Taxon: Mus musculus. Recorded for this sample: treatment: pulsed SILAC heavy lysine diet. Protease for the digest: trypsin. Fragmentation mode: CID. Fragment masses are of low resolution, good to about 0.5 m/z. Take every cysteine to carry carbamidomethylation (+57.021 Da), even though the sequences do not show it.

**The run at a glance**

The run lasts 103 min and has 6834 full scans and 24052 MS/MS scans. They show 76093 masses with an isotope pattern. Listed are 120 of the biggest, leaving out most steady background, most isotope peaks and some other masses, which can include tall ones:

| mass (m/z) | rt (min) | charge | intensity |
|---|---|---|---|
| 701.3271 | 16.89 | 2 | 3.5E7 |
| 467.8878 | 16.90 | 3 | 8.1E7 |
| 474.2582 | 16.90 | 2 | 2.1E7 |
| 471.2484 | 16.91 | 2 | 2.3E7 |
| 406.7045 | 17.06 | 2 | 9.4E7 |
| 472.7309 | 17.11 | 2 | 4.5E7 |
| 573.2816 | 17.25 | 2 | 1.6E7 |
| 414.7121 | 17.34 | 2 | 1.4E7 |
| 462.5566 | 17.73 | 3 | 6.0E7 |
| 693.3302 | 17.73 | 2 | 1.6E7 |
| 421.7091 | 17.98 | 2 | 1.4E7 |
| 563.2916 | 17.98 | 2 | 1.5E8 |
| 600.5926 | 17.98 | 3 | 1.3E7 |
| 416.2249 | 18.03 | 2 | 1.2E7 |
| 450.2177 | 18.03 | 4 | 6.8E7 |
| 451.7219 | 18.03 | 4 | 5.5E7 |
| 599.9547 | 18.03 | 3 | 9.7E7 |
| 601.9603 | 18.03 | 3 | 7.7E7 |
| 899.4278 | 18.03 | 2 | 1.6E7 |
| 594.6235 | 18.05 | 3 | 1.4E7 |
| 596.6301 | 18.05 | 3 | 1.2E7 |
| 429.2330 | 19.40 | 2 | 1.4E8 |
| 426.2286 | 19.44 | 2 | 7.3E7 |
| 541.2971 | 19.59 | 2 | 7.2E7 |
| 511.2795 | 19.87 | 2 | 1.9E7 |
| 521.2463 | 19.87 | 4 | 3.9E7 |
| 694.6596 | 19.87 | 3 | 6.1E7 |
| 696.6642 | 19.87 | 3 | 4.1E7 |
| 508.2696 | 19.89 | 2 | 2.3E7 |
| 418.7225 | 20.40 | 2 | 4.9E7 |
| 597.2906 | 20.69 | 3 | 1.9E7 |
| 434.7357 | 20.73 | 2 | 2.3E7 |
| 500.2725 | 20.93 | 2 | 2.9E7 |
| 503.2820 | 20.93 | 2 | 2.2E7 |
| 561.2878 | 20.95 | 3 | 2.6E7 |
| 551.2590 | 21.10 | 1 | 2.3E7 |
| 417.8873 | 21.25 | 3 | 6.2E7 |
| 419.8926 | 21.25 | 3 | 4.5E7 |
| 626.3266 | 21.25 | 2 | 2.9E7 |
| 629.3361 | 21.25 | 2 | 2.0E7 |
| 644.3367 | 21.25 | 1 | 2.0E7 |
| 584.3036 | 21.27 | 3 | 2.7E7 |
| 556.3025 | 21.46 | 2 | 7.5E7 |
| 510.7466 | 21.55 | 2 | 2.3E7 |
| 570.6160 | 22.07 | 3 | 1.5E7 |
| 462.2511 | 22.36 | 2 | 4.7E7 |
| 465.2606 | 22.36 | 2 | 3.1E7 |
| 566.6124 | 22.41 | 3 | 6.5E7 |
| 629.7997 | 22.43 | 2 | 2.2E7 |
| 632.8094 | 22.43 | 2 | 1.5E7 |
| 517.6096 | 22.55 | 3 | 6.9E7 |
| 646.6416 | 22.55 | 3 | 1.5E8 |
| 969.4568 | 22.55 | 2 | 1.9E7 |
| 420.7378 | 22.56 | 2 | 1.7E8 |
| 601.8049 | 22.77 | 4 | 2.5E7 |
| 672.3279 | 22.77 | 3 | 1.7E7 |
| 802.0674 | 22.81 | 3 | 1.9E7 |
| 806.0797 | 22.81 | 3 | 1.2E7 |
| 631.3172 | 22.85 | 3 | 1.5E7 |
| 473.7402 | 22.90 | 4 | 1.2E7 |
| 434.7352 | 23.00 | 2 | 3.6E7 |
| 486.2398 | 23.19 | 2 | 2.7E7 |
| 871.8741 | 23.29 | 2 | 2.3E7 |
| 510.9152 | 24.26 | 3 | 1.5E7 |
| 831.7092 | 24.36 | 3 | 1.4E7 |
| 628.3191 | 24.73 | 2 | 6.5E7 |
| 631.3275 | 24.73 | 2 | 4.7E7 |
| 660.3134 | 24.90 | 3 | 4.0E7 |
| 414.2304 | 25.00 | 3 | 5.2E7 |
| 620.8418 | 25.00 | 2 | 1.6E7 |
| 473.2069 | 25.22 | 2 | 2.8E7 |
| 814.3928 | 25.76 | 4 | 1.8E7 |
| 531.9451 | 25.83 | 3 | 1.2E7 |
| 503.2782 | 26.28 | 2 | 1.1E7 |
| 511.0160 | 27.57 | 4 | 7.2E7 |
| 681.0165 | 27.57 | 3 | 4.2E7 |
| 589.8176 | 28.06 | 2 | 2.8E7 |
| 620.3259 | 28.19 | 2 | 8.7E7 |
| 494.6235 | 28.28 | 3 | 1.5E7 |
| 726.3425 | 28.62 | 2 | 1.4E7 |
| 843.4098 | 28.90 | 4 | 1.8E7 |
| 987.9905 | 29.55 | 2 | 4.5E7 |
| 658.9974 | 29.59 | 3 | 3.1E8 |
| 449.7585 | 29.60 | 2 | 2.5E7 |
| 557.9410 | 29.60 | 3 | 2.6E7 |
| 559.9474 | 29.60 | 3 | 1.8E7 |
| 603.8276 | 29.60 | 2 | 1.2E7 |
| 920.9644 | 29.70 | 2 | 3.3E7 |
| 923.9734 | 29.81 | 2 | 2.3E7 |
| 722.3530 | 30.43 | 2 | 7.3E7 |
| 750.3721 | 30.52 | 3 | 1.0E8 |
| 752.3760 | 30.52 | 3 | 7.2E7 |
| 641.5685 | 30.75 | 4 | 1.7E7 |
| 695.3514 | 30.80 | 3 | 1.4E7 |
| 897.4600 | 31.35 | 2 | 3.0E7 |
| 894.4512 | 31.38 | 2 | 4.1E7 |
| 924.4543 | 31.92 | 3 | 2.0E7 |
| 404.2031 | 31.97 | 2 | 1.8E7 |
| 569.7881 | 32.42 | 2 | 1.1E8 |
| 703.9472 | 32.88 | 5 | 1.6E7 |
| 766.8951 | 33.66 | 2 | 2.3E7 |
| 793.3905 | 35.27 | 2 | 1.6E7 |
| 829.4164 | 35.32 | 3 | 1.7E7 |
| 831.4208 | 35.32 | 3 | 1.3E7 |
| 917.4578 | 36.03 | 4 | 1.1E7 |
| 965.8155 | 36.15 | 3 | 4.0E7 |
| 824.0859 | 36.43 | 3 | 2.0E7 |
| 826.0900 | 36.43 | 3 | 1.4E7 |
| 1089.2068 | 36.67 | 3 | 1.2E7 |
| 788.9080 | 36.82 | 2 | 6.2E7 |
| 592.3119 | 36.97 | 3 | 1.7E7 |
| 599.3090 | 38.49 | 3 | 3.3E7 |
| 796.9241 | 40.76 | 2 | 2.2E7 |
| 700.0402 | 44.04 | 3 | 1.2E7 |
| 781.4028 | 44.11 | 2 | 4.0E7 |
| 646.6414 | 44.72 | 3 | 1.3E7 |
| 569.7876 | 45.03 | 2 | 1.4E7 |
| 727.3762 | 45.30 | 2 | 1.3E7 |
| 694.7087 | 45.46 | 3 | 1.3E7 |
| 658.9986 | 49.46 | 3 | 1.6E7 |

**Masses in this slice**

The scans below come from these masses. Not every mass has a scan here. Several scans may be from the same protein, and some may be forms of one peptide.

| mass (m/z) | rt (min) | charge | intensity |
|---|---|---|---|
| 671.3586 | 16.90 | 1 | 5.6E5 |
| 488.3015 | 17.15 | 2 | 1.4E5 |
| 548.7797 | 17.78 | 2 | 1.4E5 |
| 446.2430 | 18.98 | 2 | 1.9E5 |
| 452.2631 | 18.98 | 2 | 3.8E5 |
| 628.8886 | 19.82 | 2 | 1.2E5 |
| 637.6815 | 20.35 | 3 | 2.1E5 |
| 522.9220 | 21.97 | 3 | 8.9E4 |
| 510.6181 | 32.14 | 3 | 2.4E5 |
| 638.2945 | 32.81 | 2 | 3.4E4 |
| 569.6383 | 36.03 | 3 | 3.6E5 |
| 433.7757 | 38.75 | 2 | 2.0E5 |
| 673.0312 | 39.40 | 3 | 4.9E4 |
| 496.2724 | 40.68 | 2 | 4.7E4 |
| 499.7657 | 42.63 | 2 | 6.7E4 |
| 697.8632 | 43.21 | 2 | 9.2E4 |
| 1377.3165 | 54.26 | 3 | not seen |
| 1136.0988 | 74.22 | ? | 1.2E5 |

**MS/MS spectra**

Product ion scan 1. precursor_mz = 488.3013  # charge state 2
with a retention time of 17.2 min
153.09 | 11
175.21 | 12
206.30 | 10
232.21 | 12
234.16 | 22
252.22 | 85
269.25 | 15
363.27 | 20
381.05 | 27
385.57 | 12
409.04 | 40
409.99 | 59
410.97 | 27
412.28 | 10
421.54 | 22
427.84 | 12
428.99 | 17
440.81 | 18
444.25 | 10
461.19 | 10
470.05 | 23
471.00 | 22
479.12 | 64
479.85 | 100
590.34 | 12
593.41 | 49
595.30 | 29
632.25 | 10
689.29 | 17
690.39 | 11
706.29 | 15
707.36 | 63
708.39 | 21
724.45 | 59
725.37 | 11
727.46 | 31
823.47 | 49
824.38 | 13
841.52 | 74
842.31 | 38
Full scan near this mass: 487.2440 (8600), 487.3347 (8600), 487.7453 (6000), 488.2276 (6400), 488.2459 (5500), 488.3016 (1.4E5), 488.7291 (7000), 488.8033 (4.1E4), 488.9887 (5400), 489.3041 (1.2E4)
Top candidate: K[+6.0201]K[+6.0201]NPDEVK[+6.0201]
Certainty: 0.99
Other possibilities: none found
Peaks accounted for: 252.22 is y2, 841.52 is y7, 479.12 is precursor-H2O(2+), 707.36 is y6, 724.45 is b6, 593.41 is y5, 823.47 is b7, 595.30 is b5, 234.16 is y2-H2O, 421.54 is y7(2+), 708.39 is y6 isotope, 363.27 is y3-H2O, 269.25 is b2, 824.38 is b7 isotope, 725.37 is b6 isotope, 153.09 is y1, 412.28 is b7(2+) or y7-H2O(2+)

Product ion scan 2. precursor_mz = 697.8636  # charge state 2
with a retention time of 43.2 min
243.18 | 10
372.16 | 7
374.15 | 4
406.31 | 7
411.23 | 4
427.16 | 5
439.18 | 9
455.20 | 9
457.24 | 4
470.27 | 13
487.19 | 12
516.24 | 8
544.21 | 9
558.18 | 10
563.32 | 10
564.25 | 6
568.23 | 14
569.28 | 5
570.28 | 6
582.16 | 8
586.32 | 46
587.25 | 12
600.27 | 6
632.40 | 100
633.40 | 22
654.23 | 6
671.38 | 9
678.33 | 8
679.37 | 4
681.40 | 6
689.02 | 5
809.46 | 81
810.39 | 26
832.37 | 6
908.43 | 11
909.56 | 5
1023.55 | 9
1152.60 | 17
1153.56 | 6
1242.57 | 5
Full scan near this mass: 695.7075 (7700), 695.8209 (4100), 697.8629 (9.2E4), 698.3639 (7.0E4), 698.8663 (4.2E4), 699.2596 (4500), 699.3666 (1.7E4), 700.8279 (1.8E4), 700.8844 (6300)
Top candidate: LEEDVLPEM[+15.9949]GIK[+6.0201]
Certainty: 0.95
Other possibilities: none found
Peaks accounted for: 632.40 is y11-H2O(2+), 809.46 is y7, 586.32 is b5, 810.39 is y7 isotope, 1152.60 is y10, 568.23 is b5-H2O, 470.27 is y4, 587.25 is b5 isotope, 487.19 is b4, 908.43 is y8, 243.18 is b2, 558.18 is a5, 1023.55 is y9, 455.20 is y8(2+), 671.38 is a6, 678.33 is y6-H2O, 372.16 is b3, 681.40 is b6-H2O, 1153.56 is y10 isotope, 909.56 is y8 isotope, 689.02 is precursor-H2O(2+), 1242.57 is b11

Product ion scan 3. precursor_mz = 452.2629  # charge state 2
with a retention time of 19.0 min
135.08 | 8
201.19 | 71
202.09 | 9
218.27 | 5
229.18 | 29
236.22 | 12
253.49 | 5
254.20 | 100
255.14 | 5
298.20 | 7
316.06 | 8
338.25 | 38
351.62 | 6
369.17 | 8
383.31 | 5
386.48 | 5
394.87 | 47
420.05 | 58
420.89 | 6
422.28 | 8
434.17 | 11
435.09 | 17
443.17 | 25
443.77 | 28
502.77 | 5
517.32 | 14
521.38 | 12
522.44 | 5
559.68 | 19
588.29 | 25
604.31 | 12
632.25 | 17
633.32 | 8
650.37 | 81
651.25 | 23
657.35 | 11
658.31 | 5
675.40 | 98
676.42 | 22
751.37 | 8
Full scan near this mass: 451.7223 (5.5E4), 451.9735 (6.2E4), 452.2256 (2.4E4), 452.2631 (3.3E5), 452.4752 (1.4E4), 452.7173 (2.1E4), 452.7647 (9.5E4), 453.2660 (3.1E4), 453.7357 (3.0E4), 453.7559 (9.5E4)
Top candidate: DLSAK[+6.0201]ETK[+6.0201]
Certainty: 0.99
Other possibilities: none found
Peaks accounted for: 254.20 is y2, 675.40 is y6, 650.37 is b6, 201.19 is a2, 394.87 is y7(2+), 338.25 is y6(2+), 229.18 is b2, 443.17 is precursor-H2O(2+), 588.29 is y5, 651.25 is b6 isotope, 676.42 is y6 isotope, 632.25 is b6-H2O, 517.32 is y4, 236.22 is y2-H2O, 521.38 is b5, 657.35 is y6-H2O, 751.37 is b7, 369.17 is b4-H2O, 135.08 is y1-H2O, 316.06 is b3, 298.20 is b3-H2O, 522.44 is b5 isotope, 383.31 is y3

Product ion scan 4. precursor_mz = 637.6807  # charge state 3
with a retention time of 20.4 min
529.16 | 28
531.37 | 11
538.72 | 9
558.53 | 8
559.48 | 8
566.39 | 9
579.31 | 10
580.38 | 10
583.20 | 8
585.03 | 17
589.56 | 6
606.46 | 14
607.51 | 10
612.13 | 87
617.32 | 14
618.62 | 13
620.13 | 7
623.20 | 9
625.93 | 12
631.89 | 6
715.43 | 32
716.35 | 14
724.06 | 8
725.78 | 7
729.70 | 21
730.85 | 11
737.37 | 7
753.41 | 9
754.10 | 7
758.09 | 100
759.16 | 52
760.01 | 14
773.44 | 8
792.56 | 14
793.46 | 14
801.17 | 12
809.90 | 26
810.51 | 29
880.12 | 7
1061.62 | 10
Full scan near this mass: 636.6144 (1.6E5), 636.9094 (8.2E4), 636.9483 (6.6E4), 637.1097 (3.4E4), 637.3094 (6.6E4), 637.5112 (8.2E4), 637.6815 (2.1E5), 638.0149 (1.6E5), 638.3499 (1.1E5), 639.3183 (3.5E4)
Top candidate: TGK[+6.0201]TATNGISSNGVNK[+6.0201]SEK[+6.0201]
Certainty: 0.99
Other possibilities: none found
Peaks accounted for: 809.90 is y16(2+), 617.32 is y5, 531.37 is y10(2+), 1061.62 is y10, 566.39 is b6, 724.06 is y14(2+), 773.44 is y7, 737.37 is b8, 880.12 is b18(2+), 631.89 is precursor-H2O(3+)

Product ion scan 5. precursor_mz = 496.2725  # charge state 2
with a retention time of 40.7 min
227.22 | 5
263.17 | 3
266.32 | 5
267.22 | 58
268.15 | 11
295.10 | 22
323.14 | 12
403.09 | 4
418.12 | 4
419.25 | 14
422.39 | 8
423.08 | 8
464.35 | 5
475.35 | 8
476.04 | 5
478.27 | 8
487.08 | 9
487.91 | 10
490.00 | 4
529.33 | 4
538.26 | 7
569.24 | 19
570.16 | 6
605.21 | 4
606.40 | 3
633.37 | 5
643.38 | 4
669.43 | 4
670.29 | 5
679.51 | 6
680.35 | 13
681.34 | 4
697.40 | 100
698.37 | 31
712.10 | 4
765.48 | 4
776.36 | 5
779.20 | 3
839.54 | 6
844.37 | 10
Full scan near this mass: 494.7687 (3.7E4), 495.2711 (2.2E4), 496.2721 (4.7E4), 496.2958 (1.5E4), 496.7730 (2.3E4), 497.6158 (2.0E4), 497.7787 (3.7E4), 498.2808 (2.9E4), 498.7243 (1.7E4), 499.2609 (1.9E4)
Top candidate: FFQM[+15.9949]VGLK[+6.0201]
Certainty: 0.99
Other possibilities: none found
Peaks accounted for: 697.40 is y6, 267.22 is a2, 698.37 is y6 isotope, 295.10 is b2, 569.24 is y5, 680.35 is y6-NH3, 323.14 is y3, 844.37 is y7, 487.08 is precursor-H2O(2+), 422.39 is y4, 423.08 is b3, 839.54 is b7, 266.32 is y2, 669.43 is b5, 681.34 is y6-NH3 isotope

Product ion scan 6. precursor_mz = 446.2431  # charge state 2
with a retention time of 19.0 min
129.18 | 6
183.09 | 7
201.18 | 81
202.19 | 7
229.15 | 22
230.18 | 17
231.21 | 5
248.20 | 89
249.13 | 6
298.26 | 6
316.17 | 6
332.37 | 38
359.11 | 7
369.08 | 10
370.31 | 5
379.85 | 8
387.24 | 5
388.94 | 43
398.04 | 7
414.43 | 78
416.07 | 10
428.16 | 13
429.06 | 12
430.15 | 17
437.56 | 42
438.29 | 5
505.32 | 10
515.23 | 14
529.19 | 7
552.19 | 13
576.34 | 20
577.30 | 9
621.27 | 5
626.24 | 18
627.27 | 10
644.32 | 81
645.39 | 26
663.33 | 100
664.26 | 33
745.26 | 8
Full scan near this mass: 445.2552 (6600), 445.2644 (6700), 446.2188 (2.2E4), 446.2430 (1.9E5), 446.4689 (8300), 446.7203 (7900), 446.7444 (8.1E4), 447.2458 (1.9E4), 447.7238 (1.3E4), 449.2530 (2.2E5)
Compared with scan 3, the neutral mass is about 12.04 Da lighter. The peaks in common include scan 3's b2 and b3. Shifted by that mass, divided by the ion's charge: that scan's y4 to 505.32, y5 to 576.34, y6 to 663.33, y6(2+) to 332.37, y7(2+) to 388.94.
Top candidate: DLSAKETK
Certainty: 0.99
Other possibilities: none found
Peaks accounted for: 663.33 is y6, 248.20 is y2, 644.32 is b6, 201.18 is a2, 388.94 is y7(2+), 437.56 is precursor-H2O(2+), 332.37 is y6(2+), 664.26 is y6 isotope, 229.15 is b2, 576.34 is y5, 626.24 is b6-H2O, 515.23 is b5, 505.32 is y4, 369.08 is b4-H2O, 577.30 is y5 isotope, 745.26 is b7, 379.85 is y7-H2O(2+), 316.17 is b3, 298.26 is b3-H2O, 129.18 is y1-H2O, 387.24 is b4

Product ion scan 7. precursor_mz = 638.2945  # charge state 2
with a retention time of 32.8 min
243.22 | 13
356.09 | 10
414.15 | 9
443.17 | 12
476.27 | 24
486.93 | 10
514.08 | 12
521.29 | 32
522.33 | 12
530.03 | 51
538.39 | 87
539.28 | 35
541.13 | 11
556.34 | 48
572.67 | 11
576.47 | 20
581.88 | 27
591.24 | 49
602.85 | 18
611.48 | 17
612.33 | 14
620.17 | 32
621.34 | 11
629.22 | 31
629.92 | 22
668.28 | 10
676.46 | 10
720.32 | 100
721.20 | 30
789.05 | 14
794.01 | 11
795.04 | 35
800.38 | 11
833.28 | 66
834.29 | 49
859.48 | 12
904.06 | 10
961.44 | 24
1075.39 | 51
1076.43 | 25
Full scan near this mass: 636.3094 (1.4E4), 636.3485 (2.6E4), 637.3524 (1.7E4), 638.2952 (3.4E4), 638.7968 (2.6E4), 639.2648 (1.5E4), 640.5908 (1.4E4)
Top candidate: SINQLEDDADR
Certainty: 0.99
Other possibilities: none found
Peaks accounted for: 720.32 is y6, 538.39 is y9(2+), 833.28 is y7, 1075.39 is y9, 591.24 is y5, 556.34 is b5, 629.22 is precursor-H2O(2+), 721.20 is y6 isotope, 1076.43 is y9 isotope, 476.27 is y4, 961.44 is y8, 443.17 is b4, 800.38 is b7, 668.28 is b6-NH3

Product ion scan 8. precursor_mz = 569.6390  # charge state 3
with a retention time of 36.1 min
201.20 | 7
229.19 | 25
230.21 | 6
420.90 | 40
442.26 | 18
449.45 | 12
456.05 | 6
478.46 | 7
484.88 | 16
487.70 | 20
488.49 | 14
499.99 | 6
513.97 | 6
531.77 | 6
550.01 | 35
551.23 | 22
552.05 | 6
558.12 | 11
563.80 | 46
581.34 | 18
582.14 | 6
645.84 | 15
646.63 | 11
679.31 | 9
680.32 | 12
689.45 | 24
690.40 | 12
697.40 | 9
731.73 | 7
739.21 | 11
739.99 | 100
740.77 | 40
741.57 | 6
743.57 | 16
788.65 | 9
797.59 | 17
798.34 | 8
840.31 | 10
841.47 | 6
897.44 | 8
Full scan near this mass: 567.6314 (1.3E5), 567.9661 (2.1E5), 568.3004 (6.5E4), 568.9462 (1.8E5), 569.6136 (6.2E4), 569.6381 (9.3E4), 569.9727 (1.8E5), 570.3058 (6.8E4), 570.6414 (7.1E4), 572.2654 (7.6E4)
Top candidate: LDTSEVVFNTK[+6.0201]EQGK[+6.0201]
Certainty: 0.90
Other possibilities: none found
Peaks accounted for: 739.99 is y13(2+), 563.80 is precursor-H2O(3+), 229.19 is b2, 689.45 is y12(2+), 581.34 is y10(2+), 797.59 is y14(2+), 645.84 is y11(2+), 680.32 is y12-H2O(2+), 788.65 is y14-H2O(2+), 201.20 is a2, 531.77 is y9(2+)

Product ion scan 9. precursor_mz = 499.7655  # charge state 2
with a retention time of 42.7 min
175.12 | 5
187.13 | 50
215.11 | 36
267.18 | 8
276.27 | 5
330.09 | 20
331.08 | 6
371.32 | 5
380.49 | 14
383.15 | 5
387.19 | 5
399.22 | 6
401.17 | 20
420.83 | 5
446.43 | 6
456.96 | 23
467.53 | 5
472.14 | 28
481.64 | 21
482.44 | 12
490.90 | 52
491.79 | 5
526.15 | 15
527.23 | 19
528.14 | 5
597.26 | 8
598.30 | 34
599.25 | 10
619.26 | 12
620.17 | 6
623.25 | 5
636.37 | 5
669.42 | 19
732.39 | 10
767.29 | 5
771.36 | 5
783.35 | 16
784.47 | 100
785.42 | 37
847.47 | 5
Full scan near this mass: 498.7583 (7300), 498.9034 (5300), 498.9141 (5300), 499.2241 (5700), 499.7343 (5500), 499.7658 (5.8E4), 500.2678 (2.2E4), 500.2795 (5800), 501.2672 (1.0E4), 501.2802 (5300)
Top candidate: DVDAAFLNK[+6.0201]
Certainty: 0.99
Other possibilities: none found
Peaks accounted for: 784.47 is y7, 490.90 is precursor-H2O(2+), 187.13 is a2, 785.42 is y7 isotope, 215.11 is b2, 598.30 is y5, 472.14 is b5, 401.17 is b4, 330.09 is b3, 669.42 is y6, 527.23 is y4, 619.26 is b6, 599.25 is y5 isotope, 732.39 is b7, 267.18 is y2, 620.17 is b6 isotope, 528.14 is y4 isotope, 383.15 is b4-H2O

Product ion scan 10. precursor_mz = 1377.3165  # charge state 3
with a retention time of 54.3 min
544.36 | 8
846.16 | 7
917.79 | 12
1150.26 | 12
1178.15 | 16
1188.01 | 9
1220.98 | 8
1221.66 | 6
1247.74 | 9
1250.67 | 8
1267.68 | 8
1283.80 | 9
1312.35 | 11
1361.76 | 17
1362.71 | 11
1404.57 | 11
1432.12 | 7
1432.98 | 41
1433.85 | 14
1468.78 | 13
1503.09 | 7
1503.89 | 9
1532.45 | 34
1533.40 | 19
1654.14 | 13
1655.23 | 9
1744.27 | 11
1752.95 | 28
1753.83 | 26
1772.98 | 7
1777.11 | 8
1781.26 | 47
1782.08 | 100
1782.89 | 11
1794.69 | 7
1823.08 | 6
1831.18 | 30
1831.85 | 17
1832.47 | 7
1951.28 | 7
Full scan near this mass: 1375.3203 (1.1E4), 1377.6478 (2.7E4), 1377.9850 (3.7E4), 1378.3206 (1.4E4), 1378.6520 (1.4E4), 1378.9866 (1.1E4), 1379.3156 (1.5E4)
Top candidate: IGAGGIDGYLVEYCLEGSEEWVPAN[+0.9840]KEPVERCGFTVK
Certainty: 0.30
Other possibilities: SKAFSTCSSHIVVVSLFFGSGAFMYLQPSSPESM[+15.9949]DQGK 0.20
Peaks accounted for, assuming the first: 1781.26 is b32-H2O(2+), 1831.18 is y31(2+), 1468.78 is b14, 917.79 is b10, 1150.26 is b21(2+), 1283.80 is b24(2+), 1221.66 is y31(3+)

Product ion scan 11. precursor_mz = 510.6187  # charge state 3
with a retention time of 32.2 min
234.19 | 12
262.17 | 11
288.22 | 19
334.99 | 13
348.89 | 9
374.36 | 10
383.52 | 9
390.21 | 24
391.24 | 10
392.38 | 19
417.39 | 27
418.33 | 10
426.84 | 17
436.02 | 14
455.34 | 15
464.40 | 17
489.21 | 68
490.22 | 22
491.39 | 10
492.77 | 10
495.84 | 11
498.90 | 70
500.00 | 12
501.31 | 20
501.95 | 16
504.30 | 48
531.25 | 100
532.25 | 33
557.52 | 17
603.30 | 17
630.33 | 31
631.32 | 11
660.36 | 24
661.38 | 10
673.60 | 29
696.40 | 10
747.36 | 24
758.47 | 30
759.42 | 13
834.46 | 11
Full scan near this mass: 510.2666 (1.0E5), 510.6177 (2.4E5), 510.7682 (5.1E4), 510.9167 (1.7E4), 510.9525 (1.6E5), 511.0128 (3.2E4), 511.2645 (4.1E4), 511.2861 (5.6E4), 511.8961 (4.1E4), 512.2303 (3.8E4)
Top candidate: ALNRQLSSGVSEIR
Certainty: 0.99
Other possibilities: none found
Peaks accounted for: 504.30 is y4, 673.60 is y12(2+), 417.39 is y3, 747.36 is y7, 660.36 is y6, 288.22 is y2, 392.38 is b7(2+), 603.30 is y5, 557.52 is b11(2+), 464.40 is b9(2+), 455.34 is b4, 436.02 is b8(2+), 834.46 is y8, 661.38 is y6 isotope, 696.40 is b6, 374.36 is y7(2+), 418.33 is y3 isotope, 348.89 is b6(2+)

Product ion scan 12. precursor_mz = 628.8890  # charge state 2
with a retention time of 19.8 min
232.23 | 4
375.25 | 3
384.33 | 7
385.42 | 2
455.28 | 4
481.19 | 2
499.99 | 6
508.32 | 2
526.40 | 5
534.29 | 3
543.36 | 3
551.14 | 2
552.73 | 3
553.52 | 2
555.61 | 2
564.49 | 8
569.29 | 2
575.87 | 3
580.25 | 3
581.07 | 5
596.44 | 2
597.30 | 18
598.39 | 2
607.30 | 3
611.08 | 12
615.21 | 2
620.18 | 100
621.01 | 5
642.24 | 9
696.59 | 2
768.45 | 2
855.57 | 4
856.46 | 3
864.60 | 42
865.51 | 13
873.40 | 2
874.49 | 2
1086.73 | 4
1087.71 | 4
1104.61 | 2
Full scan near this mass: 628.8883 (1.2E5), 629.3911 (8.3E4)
Top candidate: EEK[+6.0201]PAVAAAPK[+6.0201]K[+6.0201]
Certainty: 0.99
Other possibilities: none found
Peaks accounted for: 620.18 is precursor-H2O(2+), 864.60 is y9, 597.30 is y6, 865.51 is y9 isotope, 642.24 is b6-H2O, 564.49 is y11(2+), 384.33 is y3, 499.99 is y10(2+), 526.40 is y5, 1087.71 is b11-NH3, 855.57 is b9-H2O, 1086.73 is b11-H2O, 455.28 is y4, 375.25 is b3-H2O, 543.36 is b5-H2O, 598.39 is y6 isotope, 1104.61 is b11, 873.40 is b9, 385.42 is y3 isotope

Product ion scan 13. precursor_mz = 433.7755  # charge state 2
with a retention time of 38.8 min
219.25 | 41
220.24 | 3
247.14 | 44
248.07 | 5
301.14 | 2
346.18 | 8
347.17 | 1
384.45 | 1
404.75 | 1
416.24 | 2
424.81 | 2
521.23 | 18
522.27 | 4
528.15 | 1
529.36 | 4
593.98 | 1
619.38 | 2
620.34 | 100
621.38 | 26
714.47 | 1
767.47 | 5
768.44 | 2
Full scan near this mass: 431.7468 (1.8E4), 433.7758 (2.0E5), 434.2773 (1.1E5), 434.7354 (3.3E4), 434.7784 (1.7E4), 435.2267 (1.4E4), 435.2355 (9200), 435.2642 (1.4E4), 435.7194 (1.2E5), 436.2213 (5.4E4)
Top candidate: VFVSPLAK[+6.0201]
Certainty: 0.99
Other possibilities: none found
Peaks accounted for: 620.34 is y6, 247.14 is b2, 219.25 is a2, 621.38 is y6 isotope, 521.23 is y5, 346.18 is b3, 767.47 is y7, 522.27 is y5 isotope, 424.81 is precursor-H2O(2+), 768.44 is y7 isotope, 714.47 is b7

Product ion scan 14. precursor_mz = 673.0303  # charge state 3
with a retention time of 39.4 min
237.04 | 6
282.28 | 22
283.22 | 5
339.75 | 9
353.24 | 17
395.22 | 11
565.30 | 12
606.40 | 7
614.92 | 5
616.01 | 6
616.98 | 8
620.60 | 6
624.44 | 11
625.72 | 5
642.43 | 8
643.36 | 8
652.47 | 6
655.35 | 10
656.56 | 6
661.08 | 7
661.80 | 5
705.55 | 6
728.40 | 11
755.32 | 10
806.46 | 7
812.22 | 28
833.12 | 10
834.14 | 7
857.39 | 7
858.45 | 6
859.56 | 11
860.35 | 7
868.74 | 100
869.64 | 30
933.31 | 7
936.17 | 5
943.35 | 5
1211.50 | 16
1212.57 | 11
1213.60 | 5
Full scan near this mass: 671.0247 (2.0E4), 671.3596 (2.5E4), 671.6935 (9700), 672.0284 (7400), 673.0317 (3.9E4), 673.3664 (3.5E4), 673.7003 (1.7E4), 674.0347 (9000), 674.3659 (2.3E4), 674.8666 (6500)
Top candidate: FK[+6.0201]LNYK[+6.0201]PQEEYPDLSK[+6.0201]
Certainty: 0.99
Other possibilities: none found
Peaks accounted for: 868.74 is y14(2+), 812.22 is y13(2+), 282.28 is b2, 353.24 is y3, 1211.50 is y10, 565.30 is y5, 728.40 is y6, 1212.57 is y10 isotope, 859.56 is y14-H2O(2+), 395.22 is b3, 655.35 is b5-NH3, 755.32 is y12(2+), 833.12 is b13(2+), 606.40 is y10(2+), 857.39 is y7, 806.46 is b6

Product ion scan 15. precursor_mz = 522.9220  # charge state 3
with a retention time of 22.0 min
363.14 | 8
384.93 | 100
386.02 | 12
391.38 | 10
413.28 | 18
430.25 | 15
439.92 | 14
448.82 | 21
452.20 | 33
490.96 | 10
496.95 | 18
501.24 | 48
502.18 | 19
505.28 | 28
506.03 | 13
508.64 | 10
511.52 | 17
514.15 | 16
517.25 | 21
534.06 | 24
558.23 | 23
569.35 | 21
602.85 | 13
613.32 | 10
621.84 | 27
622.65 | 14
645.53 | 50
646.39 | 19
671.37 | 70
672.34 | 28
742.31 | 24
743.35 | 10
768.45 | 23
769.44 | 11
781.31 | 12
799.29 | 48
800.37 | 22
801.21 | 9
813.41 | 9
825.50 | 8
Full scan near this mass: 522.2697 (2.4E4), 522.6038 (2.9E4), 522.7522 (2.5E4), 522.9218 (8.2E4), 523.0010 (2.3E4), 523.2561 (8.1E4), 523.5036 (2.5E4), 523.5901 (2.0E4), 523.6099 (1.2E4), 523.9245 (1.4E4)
Top candidate: GENEAGLPNM[+15.9949]SLQGK[+6.0201]
Certainty: 0.30
Other possibilities: none found
Peaks accounted for: 384.93 is b8(2+), 671.37 is b7, 501.24 is b5, 672.34 is b7 isotope, 505.28 is y9(2+), 534.06 is y10(2+), 558.23 is b6, 768.45 is b8, 569.35 is y11(2+), 448.82 is y8(2+), 517.25 is precursor-H2O(3+), 502.18 is b5 isotope, 430.25 is b4, 769.44 is b8 isotope

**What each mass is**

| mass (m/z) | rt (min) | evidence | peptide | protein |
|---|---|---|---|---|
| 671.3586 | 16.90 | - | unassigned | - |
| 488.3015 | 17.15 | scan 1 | K[+6.0201]K[+6.0201]NPDEVK[+6.0201] | Pvalb |
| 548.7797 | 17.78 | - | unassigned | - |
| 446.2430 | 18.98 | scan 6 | DLSAKETK | Pvalb |
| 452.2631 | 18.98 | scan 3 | DLSAK[+6.0201]ETK[+6.0201] | Pvalb |
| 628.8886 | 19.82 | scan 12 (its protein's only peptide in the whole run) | EEK[+6.0201]PAVAAAPK[+6.0201]K[+6.0201] | Cryab (rests on one peptide) |
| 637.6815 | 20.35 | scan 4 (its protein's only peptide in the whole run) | TGK[+6.0201]TATNGISSNGVNK[+6.0201]SEK[+6.0201] | Elovl4 (rests on one peptide) |
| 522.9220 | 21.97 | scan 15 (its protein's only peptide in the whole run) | GENEAGLPNM[+15.9949]SLQGK[+6.0201] (only a guess) | Naaladl2, if the peptide is right (rests on one peptide) |
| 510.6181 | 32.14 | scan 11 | ALNRQLSSGVSEIR | Hspb1 |
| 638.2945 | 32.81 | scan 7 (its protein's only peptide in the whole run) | SINQLEDDADR | Evpl (rests on one peptide) |
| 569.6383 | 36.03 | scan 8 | LDTSEVVFNTK[+6.0201]EQGK[+6.0201] | Lgals7 |
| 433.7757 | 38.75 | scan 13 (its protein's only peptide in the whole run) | VFVSPLAK[+6.0201] | Dlat (rests on one peptide) |
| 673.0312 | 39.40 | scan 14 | FK[+6.0201]LNYK[+6.0201]PQEEYPDLSK[+6.0201] | Ckm |
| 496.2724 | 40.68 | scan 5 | FFQM[+15.9949]VGLK[+6.0201] | Pvalb |
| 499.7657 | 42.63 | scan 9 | DVDAAFLNK[+6.0201] | Krt84 (or a close relative) |
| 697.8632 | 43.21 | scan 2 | LEEDVLPEM[+15.9949]GIK[+6.0201] | Serpina3k |
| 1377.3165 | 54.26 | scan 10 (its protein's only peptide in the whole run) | IGAGGIDGYLVEYCLEGSEEWVPAN[+0.9840]KEPVERCGFTVK (only a guess) | Mybpc2, if the peptide is right (rests on one peptide) |
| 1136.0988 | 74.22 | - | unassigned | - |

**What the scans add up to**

- Scans 1, 3, 5 and 6: 3 peptides of Parvalbumin alpha (Pvalb, P32848). These scans cover residues 30-45 and 77-84 of its 110 residues.